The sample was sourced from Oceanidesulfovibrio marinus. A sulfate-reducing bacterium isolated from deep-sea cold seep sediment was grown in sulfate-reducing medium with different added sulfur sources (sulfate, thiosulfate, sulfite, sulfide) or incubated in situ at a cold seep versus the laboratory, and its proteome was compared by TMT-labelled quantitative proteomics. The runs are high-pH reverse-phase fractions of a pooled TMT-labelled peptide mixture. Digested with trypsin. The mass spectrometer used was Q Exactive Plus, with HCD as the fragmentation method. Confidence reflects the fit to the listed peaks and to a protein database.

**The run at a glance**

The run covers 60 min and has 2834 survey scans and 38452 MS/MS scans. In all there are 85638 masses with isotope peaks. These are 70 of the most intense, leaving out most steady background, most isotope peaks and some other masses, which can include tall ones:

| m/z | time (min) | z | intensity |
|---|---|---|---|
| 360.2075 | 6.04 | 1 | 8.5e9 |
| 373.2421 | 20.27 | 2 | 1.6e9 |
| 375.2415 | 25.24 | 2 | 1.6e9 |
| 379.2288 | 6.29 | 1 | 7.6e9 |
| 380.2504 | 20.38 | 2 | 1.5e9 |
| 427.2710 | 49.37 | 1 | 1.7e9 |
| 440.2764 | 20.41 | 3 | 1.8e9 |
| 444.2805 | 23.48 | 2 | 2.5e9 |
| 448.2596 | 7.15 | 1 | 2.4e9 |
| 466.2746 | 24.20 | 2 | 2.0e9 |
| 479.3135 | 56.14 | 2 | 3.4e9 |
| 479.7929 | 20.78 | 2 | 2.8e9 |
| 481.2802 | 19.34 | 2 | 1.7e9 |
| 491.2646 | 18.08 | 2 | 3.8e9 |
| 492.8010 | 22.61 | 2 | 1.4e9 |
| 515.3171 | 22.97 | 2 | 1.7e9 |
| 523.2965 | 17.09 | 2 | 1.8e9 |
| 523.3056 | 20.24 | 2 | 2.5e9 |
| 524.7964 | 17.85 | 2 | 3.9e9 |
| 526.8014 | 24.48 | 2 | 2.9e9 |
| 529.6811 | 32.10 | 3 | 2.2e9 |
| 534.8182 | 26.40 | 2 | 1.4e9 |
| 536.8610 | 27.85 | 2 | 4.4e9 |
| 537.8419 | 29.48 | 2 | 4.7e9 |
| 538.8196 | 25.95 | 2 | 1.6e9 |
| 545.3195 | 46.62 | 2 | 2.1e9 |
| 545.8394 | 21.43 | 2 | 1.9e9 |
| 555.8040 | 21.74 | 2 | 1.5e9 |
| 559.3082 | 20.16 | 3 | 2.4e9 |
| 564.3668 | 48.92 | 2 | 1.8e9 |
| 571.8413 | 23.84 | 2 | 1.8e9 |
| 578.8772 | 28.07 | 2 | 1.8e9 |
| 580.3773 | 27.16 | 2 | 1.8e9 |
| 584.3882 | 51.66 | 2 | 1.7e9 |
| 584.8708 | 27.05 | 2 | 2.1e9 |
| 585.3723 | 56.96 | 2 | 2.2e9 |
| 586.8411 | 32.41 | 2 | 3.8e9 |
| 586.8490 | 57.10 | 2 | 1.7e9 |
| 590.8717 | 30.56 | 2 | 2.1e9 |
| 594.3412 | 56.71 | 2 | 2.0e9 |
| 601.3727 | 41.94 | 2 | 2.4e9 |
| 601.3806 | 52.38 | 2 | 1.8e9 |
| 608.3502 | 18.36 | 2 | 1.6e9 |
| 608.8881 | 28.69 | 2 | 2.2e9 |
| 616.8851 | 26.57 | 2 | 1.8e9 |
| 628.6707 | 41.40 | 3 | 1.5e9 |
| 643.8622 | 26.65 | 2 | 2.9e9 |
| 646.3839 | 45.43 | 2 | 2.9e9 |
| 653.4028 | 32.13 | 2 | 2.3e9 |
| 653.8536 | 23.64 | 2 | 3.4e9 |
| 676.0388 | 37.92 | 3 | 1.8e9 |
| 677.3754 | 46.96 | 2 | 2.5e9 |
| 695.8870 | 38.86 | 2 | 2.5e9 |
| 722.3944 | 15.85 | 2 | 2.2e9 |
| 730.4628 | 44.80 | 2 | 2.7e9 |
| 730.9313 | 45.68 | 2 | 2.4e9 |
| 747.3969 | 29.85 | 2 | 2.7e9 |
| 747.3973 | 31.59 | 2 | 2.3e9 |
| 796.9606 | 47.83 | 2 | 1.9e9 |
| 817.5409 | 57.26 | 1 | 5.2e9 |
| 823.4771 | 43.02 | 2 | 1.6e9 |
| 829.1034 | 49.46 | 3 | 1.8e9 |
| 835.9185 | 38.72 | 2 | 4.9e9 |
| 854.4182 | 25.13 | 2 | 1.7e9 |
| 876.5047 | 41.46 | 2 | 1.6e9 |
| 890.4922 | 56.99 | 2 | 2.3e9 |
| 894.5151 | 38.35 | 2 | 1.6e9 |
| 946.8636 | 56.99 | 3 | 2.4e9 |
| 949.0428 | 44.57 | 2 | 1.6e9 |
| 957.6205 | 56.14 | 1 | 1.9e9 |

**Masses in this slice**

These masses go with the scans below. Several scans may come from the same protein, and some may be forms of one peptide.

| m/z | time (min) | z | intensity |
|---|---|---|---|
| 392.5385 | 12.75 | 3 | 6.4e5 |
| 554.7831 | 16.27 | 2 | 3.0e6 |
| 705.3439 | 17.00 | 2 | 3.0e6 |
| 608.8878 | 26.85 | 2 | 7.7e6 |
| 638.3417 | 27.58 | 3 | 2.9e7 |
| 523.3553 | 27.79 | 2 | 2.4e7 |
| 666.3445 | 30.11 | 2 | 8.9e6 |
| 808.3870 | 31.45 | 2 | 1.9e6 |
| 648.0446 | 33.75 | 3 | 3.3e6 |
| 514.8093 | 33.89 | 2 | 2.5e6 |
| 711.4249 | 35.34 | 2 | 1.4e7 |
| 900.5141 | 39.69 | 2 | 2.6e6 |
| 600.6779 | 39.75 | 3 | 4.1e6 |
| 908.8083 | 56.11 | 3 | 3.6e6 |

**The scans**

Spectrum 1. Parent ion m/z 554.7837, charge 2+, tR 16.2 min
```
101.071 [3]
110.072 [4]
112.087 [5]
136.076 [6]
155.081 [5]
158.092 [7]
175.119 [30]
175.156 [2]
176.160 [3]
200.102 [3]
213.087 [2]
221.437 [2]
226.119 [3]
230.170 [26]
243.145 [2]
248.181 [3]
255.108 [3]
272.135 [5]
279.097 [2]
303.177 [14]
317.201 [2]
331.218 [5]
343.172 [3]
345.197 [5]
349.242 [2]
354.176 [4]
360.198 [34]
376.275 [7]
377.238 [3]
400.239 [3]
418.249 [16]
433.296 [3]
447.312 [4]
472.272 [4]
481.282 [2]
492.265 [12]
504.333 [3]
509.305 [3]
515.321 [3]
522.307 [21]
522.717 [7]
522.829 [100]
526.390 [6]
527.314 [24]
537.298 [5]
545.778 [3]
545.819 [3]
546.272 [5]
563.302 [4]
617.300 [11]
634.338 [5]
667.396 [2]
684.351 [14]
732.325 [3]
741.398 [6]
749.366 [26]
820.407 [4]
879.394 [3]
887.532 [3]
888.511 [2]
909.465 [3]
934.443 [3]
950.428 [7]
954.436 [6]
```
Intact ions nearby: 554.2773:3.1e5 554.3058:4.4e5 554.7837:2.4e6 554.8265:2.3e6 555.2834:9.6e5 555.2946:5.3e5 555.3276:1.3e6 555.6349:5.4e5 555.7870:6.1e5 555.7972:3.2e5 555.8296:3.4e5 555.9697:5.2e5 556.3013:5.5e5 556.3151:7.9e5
Sequences that fit:
* (tmt)-FDAADANR | confident, 99%
From: DUF1848 domain-containing protein (E8L03_08140, A0ABX6NE67)
Annotation: immonium R-NH3 112.087; y1-NH3 158.092; y1 175.119; intact tag 230.170; y2-NH3 272.135; y3-NH3 343.172; a1 349.242; y3 360.198; b1 377.238; b2 492.265; prec-H2O++ 545.778; b3 563.302; y6 617.300; b4 634.338; y7 732.325; b5 749.366; b6 820.407; b7 934.443

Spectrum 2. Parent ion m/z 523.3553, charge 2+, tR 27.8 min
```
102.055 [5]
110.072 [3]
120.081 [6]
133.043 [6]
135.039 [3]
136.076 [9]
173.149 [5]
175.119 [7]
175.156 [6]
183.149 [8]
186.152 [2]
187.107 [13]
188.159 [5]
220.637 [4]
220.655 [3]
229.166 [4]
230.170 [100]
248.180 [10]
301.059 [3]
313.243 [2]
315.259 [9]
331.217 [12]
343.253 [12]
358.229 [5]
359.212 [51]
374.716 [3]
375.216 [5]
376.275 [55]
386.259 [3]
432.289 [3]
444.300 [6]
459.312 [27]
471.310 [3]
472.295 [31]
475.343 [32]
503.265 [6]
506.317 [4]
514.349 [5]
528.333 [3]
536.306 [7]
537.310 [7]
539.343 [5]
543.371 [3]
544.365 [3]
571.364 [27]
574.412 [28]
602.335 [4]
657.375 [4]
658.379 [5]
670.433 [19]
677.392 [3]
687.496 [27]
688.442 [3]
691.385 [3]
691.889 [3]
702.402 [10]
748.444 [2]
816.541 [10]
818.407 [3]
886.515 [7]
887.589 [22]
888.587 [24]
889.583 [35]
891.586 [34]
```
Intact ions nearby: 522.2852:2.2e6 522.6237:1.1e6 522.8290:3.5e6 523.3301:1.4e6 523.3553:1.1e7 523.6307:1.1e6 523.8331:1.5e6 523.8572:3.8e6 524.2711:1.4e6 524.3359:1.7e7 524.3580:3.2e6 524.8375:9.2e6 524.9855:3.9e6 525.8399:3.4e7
Sequences that fit: unidentified

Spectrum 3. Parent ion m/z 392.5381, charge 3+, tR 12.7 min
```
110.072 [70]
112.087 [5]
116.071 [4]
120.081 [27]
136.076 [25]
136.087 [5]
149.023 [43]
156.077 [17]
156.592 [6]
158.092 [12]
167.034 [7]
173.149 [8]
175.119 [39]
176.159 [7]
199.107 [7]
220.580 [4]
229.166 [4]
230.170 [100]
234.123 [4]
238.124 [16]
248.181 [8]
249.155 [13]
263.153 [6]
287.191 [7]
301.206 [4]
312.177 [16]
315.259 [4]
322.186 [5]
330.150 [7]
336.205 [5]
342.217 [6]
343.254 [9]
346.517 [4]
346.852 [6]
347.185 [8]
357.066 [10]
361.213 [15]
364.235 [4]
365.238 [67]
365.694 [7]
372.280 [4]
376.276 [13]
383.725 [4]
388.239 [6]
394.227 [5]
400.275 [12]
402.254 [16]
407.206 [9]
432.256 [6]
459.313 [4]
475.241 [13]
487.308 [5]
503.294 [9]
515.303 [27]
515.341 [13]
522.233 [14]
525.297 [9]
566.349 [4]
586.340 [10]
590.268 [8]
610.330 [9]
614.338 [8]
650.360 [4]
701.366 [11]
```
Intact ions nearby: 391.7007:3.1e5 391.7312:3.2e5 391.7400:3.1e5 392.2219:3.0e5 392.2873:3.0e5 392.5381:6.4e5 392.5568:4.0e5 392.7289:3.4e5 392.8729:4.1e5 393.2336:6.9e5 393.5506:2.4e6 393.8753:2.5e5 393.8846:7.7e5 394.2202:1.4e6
Sequences that fit:
* (tmt)-GLDADYHR | confident, 99%
From: DUF1848 domain-containing protein (E8L03_08140, A0ABX6NE67)
Annotation: immonium H 110.072; immonium R-NH3 112.087; immonium Y 136.076; y2++ 156.592; y1-NH3 158.092; y1 175.119; intact tag 230.170; y3++ 238.124; b1 287.191; y2 312.177; a2 372.280; b2 400.275; y3 475.241; a3 487.308; b3 515.303; b4 586.340; y4 590.268; b5 701.366

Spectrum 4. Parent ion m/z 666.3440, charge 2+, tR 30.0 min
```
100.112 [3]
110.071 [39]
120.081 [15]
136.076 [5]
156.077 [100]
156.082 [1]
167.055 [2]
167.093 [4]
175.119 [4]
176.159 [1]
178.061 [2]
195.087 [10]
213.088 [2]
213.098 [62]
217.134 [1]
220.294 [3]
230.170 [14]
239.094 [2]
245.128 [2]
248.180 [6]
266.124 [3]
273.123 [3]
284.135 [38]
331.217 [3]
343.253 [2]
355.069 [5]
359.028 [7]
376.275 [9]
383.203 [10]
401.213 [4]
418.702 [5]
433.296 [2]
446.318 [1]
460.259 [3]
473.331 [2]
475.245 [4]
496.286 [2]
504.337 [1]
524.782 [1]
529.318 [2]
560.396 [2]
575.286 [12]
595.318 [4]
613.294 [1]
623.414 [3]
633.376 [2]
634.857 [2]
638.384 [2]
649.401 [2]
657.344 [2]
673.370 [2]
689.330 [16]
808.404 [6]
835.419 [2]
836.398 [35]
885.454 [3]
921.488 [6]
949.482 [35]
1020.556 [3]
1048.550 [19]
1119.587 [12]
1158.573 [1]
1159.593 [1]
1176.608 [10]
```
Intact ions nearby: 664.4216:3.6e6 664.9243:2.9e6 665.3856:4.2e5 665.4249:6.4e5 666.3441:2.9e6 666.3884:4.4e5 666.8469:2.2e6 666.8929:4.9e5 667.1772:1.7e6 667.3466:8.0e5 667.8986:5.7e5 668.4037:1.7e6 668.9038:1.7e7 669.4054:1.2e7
Sequences that fit:
* (tmt)-TEDNFLVAGH | confident, 99%
From: Bifunctional oligoribonuclease/PAP phosphatase NrnA (E8L03_17500, A0ABX6NLN2)
Annotation: immonium H 110.071; immonium F 120.081; y1 156.077; y2-H2O 195.087; y2 213.098; intact tag 230.170; y3-H2O 266.124; y3 284.135; b1 331.217; y4 383.203; b2 460.259; y5 496.286; b3 575.286; b4 689.330; a5 808.404; b5 836.398; a6 921.488; b6 949.482; a7 1020.556; b7 1048.550; b8 1119.587; b9 1176.608

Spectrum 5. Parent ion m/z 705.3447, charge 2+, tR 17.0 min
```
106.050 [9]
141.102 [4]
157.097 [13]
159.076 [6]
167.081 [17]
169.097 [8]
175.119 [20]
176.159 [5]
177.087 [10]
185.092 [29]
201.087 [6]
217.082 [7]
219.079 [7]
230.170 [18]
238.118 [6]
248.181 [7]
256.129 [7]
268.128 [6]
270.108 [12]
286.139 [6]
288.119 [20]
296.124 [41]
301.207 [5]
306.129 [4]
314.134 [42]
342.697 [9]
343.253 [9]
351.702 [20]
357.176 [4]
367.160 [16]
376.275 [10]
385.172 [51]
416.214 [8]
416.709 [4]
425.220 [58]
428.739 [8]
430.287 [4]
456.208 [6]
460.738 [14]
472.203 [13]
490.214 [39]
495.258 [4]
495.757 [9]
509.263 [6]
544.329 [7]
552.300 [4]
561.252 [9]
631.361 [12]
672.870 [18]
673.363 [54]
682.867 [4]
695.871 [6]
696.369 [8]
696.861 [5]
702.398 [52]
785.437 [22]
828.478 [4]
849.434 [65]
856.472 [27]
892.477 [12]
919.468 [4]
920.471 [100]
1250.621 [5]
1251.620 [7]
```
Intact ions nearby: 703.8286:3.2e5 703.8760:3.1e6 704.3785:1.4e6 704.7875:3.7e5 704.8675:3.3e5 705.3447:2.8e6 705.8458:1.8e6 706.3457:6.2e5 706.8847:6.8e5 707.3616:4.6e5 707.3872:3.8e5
Sequences that fit:
* (tmt)-ISNSAM(ox)APSEAS | confident, 99%
From: Bifunctional oligoribonuclease/PAP phosphatase NrnA (E8L03_17500, A0ABX6NLN2)
Annotation: y1 106.050; y2-H2O 159.076; y2 177.087; intact tag 230.170; internal APS-H2O 238.118; internal APS 256.129; y3-H2O 288.119; internal PSE-H2O 296.124; y3 306.129; internal PSE 314.134; b1 343.253; internal APSE 385.172; b2 430.287; y5-H2O 472.203; y5 490.214; b3 544.329; y6 561.252; b4 631.361; b5 702.398; b6-CH4SO 785.437; b6 849.434; b7-CH4SO 856.472; a7 892.477; b7 920.471

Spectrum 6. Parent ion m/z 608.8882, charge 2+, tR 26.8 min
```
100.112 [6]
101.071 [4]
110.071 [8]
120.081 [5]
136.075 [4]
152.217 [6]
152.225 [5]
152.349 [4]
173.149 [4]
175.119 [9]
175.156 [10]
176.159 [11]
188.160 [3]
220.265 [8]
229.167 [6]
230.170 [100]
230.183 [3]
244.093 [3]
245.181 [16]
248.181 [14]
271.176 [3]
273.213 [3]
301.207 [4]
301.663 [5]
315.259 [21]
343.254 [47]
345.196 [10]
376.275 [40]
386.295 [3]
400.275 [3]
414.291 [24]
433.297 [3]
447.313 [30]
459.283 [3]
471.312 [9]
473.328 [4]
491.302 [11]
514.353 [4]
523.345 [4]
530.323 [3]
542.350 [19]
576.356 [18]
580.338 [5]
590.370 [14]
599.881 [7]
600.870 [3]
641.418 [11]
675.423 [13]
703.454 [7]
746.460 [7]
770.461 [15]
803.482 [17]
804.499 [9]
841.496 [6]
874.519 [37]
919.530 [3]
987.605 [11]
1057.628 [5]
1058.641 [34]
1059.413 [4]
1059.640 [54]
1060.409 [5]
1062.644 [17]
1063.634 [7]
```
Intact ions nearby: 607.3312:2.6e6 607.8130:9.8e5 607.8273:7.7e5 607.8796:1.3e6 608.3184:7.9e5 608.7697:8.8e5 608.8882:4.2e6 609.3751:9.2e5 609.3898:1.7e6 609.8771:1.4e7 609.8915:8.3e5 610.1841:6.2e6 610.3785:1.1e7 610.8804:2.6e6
Sequences that fit:
* (tmt)-LAGAVEAK(tmt) | confident, 99%
From: Copper-translocating P-type ATPase (DQK91_18385, A0A6M4XHI9)
Annotation: intact tag 230.170; a1 315.259; b1 343.254; y1 376.275; a2 386.295; b2 414.291; y2 447.313; b3 471.312; a4 514.353; b4 542.350; y3 576.356; prec-H2O++ 599.881; b5 641.418; y4 675.423; y5 746.460; b6 770.461; y6 803.482; b7 841.496; y7 874.519

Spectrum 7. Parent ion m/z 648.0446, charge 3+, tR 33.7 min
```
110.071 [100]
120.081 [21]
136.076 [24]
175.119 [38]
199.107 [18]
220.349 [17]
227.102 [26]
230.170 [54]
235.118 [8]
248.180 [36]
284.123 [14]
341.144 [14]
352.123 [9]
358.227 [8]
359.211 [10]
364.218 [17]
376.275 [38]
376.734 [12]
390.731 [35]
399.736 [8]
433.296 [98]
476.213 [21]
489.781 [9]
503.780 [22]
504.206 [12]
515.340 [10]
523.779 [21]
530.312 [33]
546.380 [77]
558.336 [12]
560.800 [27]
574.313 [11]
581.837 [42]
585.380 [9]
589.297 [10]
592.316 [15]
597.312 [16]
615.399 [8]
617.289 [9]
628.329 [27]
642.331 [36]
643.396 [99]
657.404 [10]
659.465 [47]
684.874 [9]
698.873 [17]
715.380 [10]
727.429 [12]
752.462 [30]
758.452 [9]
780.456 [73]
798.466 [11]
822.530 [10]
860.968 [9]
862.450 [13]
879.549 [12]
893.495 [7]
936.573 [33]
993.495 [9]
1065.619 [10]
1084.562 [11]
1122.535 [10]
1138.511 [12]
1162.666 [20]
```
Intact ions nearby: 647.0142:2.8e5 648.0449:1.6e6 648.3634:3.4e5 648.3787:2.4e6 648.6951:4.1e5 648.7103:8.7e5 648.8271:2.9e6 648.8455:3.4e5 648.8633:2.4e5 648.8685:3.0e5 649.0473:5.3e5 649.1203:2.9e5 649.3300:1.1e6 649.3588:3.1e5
Sequences that fit:
* (tmt)-QTALHPEGGYLLGK(tmt) | confident, 99%
From: Orotate phosphoribosyltransferase (pyrE, A0A6P1ZJH1)
Annotation: immonium H 110.071; immonium Y 136.076; internal PE-CO 199.107; internal PE 227.102; intact tag 230.170; internal HP 235.118; internal PEG 284.123; internal PEGG 341.144; b1 358.227; y1 376.275; b5++ 390.731; y2 433.296; b7++ 503.780; internal PEGGY 504.206; b8-NH3++ 523.779; b3 530.312; y3 546.380; b9++ 560.800; y9++ 581.837; a4 615.399; internal PEGGYL 617.289; b10++ 642.331; b4 643.396; y4 659.465; b11++ 698.873; a5 752.462; b5 780.456; y5 822.530; y6 879.549; y7 936.573; y8 1065.619; y9 1162.666
Another precursor seems to contribute: (tmt)-ELENFMER, 2+, precursor 648.83. Ions: y1 175.119; b4 715.380; b5 862.450; b6 993.495; b7 1122.535

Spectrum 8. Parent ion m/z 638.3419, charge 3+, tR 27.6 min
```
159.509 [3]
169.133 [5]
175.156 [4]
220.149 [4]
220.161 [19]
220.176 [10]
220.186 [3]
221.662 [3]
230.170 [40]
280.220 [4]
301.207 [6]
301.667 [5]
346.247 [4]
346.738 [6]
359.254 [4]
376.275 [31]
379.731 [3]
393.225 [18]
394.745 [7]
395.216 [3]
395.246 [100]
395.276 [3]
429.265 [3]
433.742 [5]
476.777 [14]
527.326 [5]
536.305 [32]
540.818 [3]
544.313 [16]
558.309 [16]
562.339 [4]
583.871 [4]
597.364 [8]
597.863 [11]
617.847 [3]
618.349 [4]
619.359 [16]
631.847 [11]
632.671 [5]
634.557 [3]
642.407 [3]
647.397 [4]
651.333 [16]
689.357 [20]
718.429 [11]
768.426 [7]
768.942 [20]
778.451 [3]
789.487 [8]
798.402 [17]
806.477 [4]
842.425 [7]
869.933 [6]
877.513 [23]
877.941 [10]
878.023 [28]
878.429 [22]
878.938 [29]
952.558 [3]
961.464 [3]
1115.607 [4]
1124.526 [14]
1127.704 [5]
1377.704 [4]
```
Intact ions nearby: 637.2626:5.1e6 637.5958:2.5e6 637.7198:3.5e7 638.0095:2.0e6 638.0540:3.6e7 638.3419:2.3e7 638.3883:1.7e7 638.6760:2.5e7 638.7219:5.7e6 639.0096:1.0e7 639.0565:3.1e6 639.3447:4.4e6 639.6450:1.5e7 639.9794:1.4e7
Sequences that fit:
* (tmt)-K(tmt)SDYYFDC(cam)K(tmt) | confident, 99%
From: Orotate phosphoribosyltransferase (pyrE, A0A6P1ZJH1)
Annotation: intact tag 230.170; y1 376.275; b3++ 395.246; b4++ 476.777; y2 536.305; b5++ 558.309; b6++ 631.847; y3 651.333; b7++ 689.357; b3 789.487; y4 798.402; y5 961.464; b5 1115.607; y6 1124.526; b7 1377.704

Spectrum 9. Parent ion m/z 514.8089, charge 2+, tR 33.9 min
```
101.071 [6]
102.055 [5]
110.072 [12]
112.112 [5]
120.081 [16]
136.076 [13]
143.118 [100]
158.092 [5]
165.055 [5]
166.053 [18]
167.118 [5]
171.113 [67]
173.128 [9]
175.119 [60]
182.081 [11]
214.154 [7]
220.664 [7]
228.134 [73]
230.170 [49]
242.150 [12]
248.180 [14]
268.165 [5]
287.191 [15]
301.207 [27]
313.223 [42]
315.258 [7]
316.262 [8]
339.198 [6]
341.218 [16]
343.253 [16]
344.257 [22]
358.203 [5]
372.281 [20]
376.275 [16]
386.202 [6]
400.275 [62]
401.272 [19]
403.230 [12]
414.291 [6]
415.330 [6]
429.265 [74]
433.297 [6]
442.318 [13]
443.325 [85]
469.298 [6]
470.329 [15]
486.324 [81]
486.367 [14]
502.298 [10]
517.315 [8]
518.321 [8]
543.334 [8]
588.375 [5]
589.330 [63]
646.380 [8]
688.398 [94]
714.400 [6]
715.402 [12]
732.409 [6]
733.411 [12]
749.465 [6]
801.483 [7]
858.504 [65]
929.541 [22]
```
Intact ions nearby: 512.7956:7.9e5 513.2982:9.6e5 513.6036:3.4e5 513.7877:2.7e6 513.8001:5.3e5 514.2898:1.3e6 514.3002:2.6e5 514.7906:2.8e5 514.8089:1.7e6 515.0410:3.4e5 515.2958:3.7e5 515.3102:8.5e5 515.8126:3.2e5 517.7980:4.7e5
Sequences that fit:
* VAGIVSVLDR | confident, 99%
From: Orotate phosphoribosyltransferase (pyrE, A0A6P1ZJH1)
Annotation: a2 143.118; y1-NH3 158.092; b2 171.113; y1 175.119; b3 228.134; internal AGI 242.150; a4 313.223; b4 341.218; y3-NH3 386.202; y3 403.230; y4 502.298; y5 589.330; y6 688.398; y7 801.483; y8 858.504; y9 929.541

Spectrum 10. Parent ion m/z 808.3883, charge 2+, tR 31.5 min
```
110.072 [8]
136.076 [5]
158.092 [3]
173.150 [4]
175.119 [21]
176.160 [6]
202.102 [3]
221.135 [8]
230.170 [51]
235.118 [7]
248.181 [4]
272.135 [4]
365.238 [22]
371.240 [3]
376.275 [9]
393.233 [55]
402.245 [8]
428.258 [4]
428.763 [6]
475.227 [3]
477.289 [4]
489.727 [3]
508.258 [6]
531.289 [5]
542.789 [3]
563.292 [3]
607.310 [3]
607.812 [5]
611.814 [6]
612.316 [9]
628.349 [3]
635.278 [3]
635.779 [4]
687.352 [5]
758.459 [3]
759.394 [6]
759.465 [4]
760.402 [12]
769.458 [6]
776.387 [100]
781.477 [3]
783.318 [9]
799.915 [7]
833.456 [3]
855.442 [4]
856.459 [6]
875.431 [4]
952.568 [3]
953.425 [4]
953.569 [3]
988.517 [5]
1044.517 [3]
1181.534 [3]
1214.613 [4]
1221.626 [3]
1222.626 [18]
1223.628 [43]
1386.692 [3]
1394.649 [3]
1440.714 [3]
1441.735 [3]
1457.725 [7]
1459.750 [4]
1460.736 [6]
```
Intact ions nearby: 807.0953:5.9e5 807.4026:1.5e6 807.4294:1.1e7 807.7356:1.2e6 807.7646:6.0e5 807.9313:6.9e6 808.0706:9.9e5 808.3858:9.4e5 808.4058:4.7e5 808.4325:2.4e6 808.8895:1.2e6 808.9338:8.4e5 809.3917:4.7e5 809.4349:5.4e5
Sequences that fit:
* (tmt)-YDC(cam)DGLVEIM(ox)R | confident, 99%
From: Bifunctional oligoribonuclease/PAP phosphatase NrnA (E8L03_17500, A0ABX6NLN2)
Annotation: immonium Y 136.076; y1-NH3 158.092; y1 175.119; intact tag 230.170; a1 365.238; y3-CH4SO 371.240; b1 393.233; b2 508.258; y7-CH4SO 769.458; prec-CH4SO++ 776.387; b4 783.318; y7 833.456; b6 953.425; y9-CH4SO 1044.517; b8 1181.534

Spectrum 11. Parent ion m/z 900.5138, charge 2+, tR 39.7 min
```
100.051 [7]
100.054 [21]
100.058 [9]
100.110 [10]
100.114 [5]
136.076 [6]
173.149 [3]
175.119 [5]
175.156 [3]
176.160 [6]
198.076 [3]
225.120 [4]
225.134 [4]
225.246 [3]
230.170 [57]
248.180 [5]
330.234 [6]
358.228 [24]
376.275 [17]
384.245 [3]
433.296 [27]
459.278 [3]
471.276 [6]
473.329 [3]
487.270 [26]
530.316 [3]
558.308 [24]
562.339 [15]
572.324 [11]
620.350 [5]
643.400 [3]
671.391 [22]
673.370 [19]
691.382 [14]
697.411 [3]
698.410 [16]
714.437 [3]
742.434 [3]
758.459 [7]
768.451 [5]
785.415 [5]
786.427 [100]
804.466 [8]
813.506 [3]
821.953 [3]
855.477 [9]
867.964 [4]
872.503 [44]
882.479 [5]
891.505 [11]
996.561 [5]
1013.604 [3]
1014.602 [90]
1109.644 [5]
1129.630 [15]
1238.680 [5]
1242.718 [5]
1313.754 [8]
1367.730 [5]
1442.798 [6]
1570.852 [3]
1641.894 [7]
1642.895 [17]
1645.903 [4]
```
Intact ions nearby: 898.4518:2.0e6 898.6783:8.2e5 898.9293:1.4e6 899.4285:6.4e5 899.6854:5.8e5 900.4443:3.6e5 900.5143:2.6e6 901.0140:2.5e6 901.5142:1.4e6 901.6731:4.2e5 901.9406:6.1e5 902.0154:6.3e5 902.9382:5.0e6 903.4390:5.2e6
Sequences that fit:
* (tmt)-QEAIDPLLEEGK(tmt) | confident, 99%
From: Copper-translocating P-type ATPase (DQK91_18385, A0A6M4XHI9)
Annotation: intact tag 230.170; a1 330.234; b1 358.228; y1 376.275; y2 433.296; y6++ 459.278; b2 487.270; a3 530.316; b3 558.308; y3 562.339; a4 643.400; b4 671.391; y4-H2O 673.370; y4 691.382; b5 786.427; y5 804.466; prec-H2O++ 891.505; b7 996.561; y7 1014.602; b8 1109.644; y8 1129.630; b9 1238.680; y9 1242.718; y10 1313.754; b10 1367.730; y11 1442.798

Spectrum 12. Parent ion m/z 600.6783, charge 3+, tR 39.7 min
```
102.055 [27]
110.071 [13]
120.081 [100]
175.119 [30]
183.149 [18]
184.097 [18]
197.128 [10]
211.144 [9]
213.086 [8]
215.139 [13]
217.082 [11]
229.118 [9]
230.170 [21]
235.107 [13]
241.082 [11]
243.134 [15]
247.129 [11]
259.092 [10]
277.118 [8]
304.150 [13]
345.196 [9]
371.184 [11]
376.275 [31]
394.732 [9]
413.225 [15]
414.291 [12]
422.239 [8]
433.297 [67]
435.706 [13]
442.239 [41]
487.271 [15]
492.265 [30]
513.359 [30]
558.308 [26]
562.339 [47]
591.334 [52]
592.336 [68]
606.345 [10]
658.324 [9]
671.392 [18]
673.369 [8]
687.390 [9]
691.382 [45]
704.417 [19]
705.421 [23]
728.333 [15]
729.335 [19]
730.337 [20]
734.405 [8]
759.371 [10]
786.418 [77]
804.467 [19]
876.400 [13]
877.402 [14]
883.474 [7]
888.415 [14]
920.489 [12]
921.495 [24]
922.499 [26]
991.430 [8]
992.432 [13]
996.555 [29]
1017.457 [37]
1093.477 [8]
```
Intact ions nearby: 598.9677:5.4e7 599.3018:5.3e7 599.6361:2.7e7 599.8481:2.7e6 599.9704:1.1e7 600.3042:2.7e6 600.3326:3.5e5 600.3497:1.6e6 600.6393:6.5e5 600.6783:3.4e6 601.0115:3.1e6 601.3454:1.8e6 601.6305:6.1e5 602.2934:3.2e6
The same neutral mass as scan 11, at another charge and at about the same time. The peaks in common include scan 11's b4, b5, b7, y1, y2, y3, y4 and y5.
Sequences that fit:
* (tmt)-QEAIDPLLEEGK(tmt) | confident, 99%
From: Copper-translocating P-type ATPase (DQK91_18385, A0A6M4XHI9)
Annotation: immonium E 102.055; intact tag 230.170; y1 376.275; y2 433.297; b2 487.271; b3 558.308; y3 562.339; b4 671.392; y4-H2O 673.369; y4 691.382; b5 786.418; y5 804.467; b6 883.474; b7 996.555

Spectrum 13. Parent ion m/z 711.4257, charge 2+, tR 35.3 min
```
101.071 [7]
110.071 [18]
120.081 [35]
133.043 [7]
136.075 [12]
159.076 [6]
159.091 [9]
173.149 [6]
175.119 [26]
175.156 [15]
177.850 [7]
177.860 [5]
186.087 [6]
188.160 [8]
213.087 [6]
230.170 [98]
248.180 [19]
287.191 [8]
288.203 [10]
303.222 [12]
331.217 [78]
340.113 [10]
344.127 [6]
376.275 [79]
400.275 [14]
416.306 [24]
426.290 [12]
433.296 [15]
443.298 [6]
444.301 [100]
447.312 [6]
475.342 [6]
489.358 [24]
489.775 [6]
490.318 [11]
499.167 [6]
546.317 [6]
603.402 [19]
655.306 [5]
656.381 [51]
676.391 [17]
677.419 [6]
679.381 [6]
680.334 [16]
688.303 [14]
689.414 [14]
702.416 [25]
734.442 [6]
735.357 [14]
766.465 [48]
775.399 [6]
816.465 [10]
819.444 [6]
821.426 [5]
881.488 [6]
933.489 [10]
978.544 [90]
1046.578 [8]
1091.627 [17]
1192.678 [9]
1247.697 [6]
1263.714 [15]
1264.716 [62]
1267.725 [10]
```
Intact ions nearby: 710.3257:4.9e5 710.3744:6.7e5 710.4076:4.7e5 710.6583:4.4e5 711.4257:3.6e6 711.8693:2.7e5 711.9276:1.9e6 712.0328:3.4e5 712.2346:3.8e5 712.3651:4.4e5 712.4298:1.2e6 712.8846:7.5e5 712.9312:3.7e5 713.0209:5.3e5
Sequences that fit:
* (tmt)-TLPDYNLK(tmt) | confident, 99%
From: Carboxypeptidase regulatory-like domain-containing protein (DQK91_13125, A0A6P1ZHN7)
Annotation: immonium Y 136.075; internal PD 213.087; intact tag 230.170; a1 303.222; b1 331.217; y1 376.275; a2 416.306; b2-H2O 426.290; b2 444.301; y2 489.358; y6++ 489.775; y7++ 546.317; y3 603.402; b4 656.381; prec-H2O++ 702.416; y4 766.465; b5 819.444; y5 881.488; b6 933.489; y6 978.544; b7 1046.578; y7 1091.627

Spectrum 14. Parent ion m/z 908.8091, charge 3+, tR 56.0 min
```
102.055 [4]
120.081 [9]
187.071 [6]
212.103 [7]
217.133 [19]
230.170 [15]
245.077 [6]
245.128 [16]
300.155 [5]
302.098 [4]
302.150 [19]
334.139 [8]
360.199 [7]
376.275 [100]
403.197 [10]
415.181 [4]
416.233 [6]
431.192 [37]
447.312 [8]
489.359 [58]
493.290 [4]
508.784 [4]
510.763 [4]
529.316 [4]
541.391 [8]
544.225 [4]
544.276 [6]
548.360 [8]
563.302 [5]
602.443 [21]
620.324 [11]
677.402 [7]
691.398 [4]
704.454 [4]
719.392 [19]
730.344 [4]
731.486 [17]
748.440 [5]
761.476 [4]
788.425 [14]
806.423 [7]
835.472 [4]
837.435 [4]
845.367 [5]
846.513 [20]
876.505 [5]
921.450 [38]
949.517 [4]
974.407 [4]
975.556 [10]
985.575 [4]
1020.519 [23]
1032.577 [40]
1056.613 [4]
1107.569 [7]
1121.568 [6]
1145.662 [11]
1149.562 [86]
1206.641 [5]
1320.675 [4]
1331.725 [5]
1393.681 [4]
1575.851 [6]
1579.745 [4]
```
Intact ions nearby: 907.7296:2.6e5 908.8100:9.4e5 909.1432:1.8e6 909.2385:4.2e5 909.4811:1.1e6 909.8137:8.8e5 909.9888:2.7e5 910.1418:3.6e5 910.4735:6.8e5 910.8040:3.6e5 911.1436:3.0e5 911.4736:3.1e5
Sequences that fit:
* (tmt)-GEFGVSDVEPFGELGEDELLK(tmt) | confident, 99%
From: Copper-translocating P-type ATPase (DQK91_18385, A0A6M4XHI9)
Annotation: immonium E 102.055; immonium F 120.081; internal GE 187.071; internal PF-CO 217.133; intact tag 230.170; internal ED 245.077; internal PF 245.128; internal GEL 300.155; internal GED 302.098; internal PFG 302.150; internal EFG 334.139; y1 376.275; internal LGED 415.181; b2 416.233; internal EPFG 431.192; y2 489.359; internal PFGEL 544.276; b3 563.302; y3 602.443; b4 620.324; a5 691.398; b5 719.392; y4 731.486; y12++ 788.425; b6 806.423; y5 846.513; b7 921.450; y6 975.556; b8 1020.519; y7 1032.577; a9 1121.568; y8 1145.662; b9 1149.562; y10 1331.725; b11 1393.681; y12 1575.851; b13 1579.745

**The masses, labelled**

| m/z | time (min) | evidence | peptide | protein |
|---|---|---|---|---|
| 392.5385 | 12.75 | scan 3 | (tmt)-GLDADYHR | DUF1848 domain-containing protein (A0ABX6NE67) |
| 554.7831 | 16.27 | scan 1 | (tmt)-FDAADANR | DUF1848 domain-containing protein (A0ABX6NE67) |
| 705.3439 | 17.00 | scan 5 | (tmt)-ISNSAM(ox)APSEAS | Bifunctional oligoribonuclease/PAP phosphatase NrnA (A0ABX6NLN2) |
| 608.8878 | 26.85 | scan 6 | (tmt)-LAGAVEAK(tmt) | Copper-translocating P-type ATPase (A0A6M4XHI9) |
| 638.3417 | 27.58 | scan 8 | (tmt)-K(tmt)SDYYFDC(cam)K(tmt) | pyrE |
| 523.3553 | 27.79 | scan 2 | unlabelled | - |
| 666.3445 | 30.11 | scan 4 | (tmt)-TEDNFLVAGH | Bifunctional oligoribonuclease/PAP phosphatase NrnA (A0ABX6NLN2) |
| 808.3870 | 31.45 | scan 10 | (tmt)-YDC(cam)DGLVEIM(ox)R | Bifunctional oligoribonuclease/PAP phosphatase NrnA (A0ABX6NLN2) |
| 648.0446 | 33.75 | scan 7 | (tmt)-QTALHPEGGYLLGK(tmt) | pyrE |
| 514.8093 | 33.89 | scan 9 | VAGIVSVLDR | pyrE |
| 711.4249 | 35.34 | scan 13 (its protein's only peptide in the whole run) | (tmt)-TLPDYNLK(tmt) | Carboxypeptidase regulatory-like domain-containing protein (A0A6P1ZHN7) (rests on one peptide) |
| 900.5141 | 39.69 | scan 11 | (tmt)-QEAIDPLLEEGK(tmt) | Copper-translocating P-type ATPase (A0A6M4XHI9) |
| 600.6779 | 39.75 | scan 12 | (tmt)-QEAIDPLLEEGK(tmt) | Copper-translocating P-type ATPase (A0A6M4XHI9) |
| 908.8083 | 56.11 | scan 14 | (tmt)-GEFGVSDVEPFGELGEDELLK(tmt) | Copper-translocating P-type ATPase (A0A6M4XHI9) |

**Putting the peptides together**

- Scans 1 and 3: 2 peptides of DUF1848 domain-containing protein (E8L03_08140, A0ABX6NE67). These scans cover residues 127-134 and 277-284 of its 313 residues.
- Scans 4, 5 and 10: 3 peptides of Bifunctional oligoribonuclease/PAP phosphatase NrnA (E8L03_17500, A0ABX6NLN2). These scans cover residues 14-23, 239-249 and 330-341 of its 341 residues.
- Scans 6, 11, 12 and 14: 3 peptides of Copper-translocating P-type ATPase (DQK91_18385, A0A6M4XHI9). These scans cover residues 348-376 and 436-447 of its 649 residues.
- Scans 7, 8 and 9: 3 peptides of Orotate phosphoribosyltransferase (pyrE, A0A6P1ZJH1). These scans cover residues 34-56 and 161-170 of its 201 residues.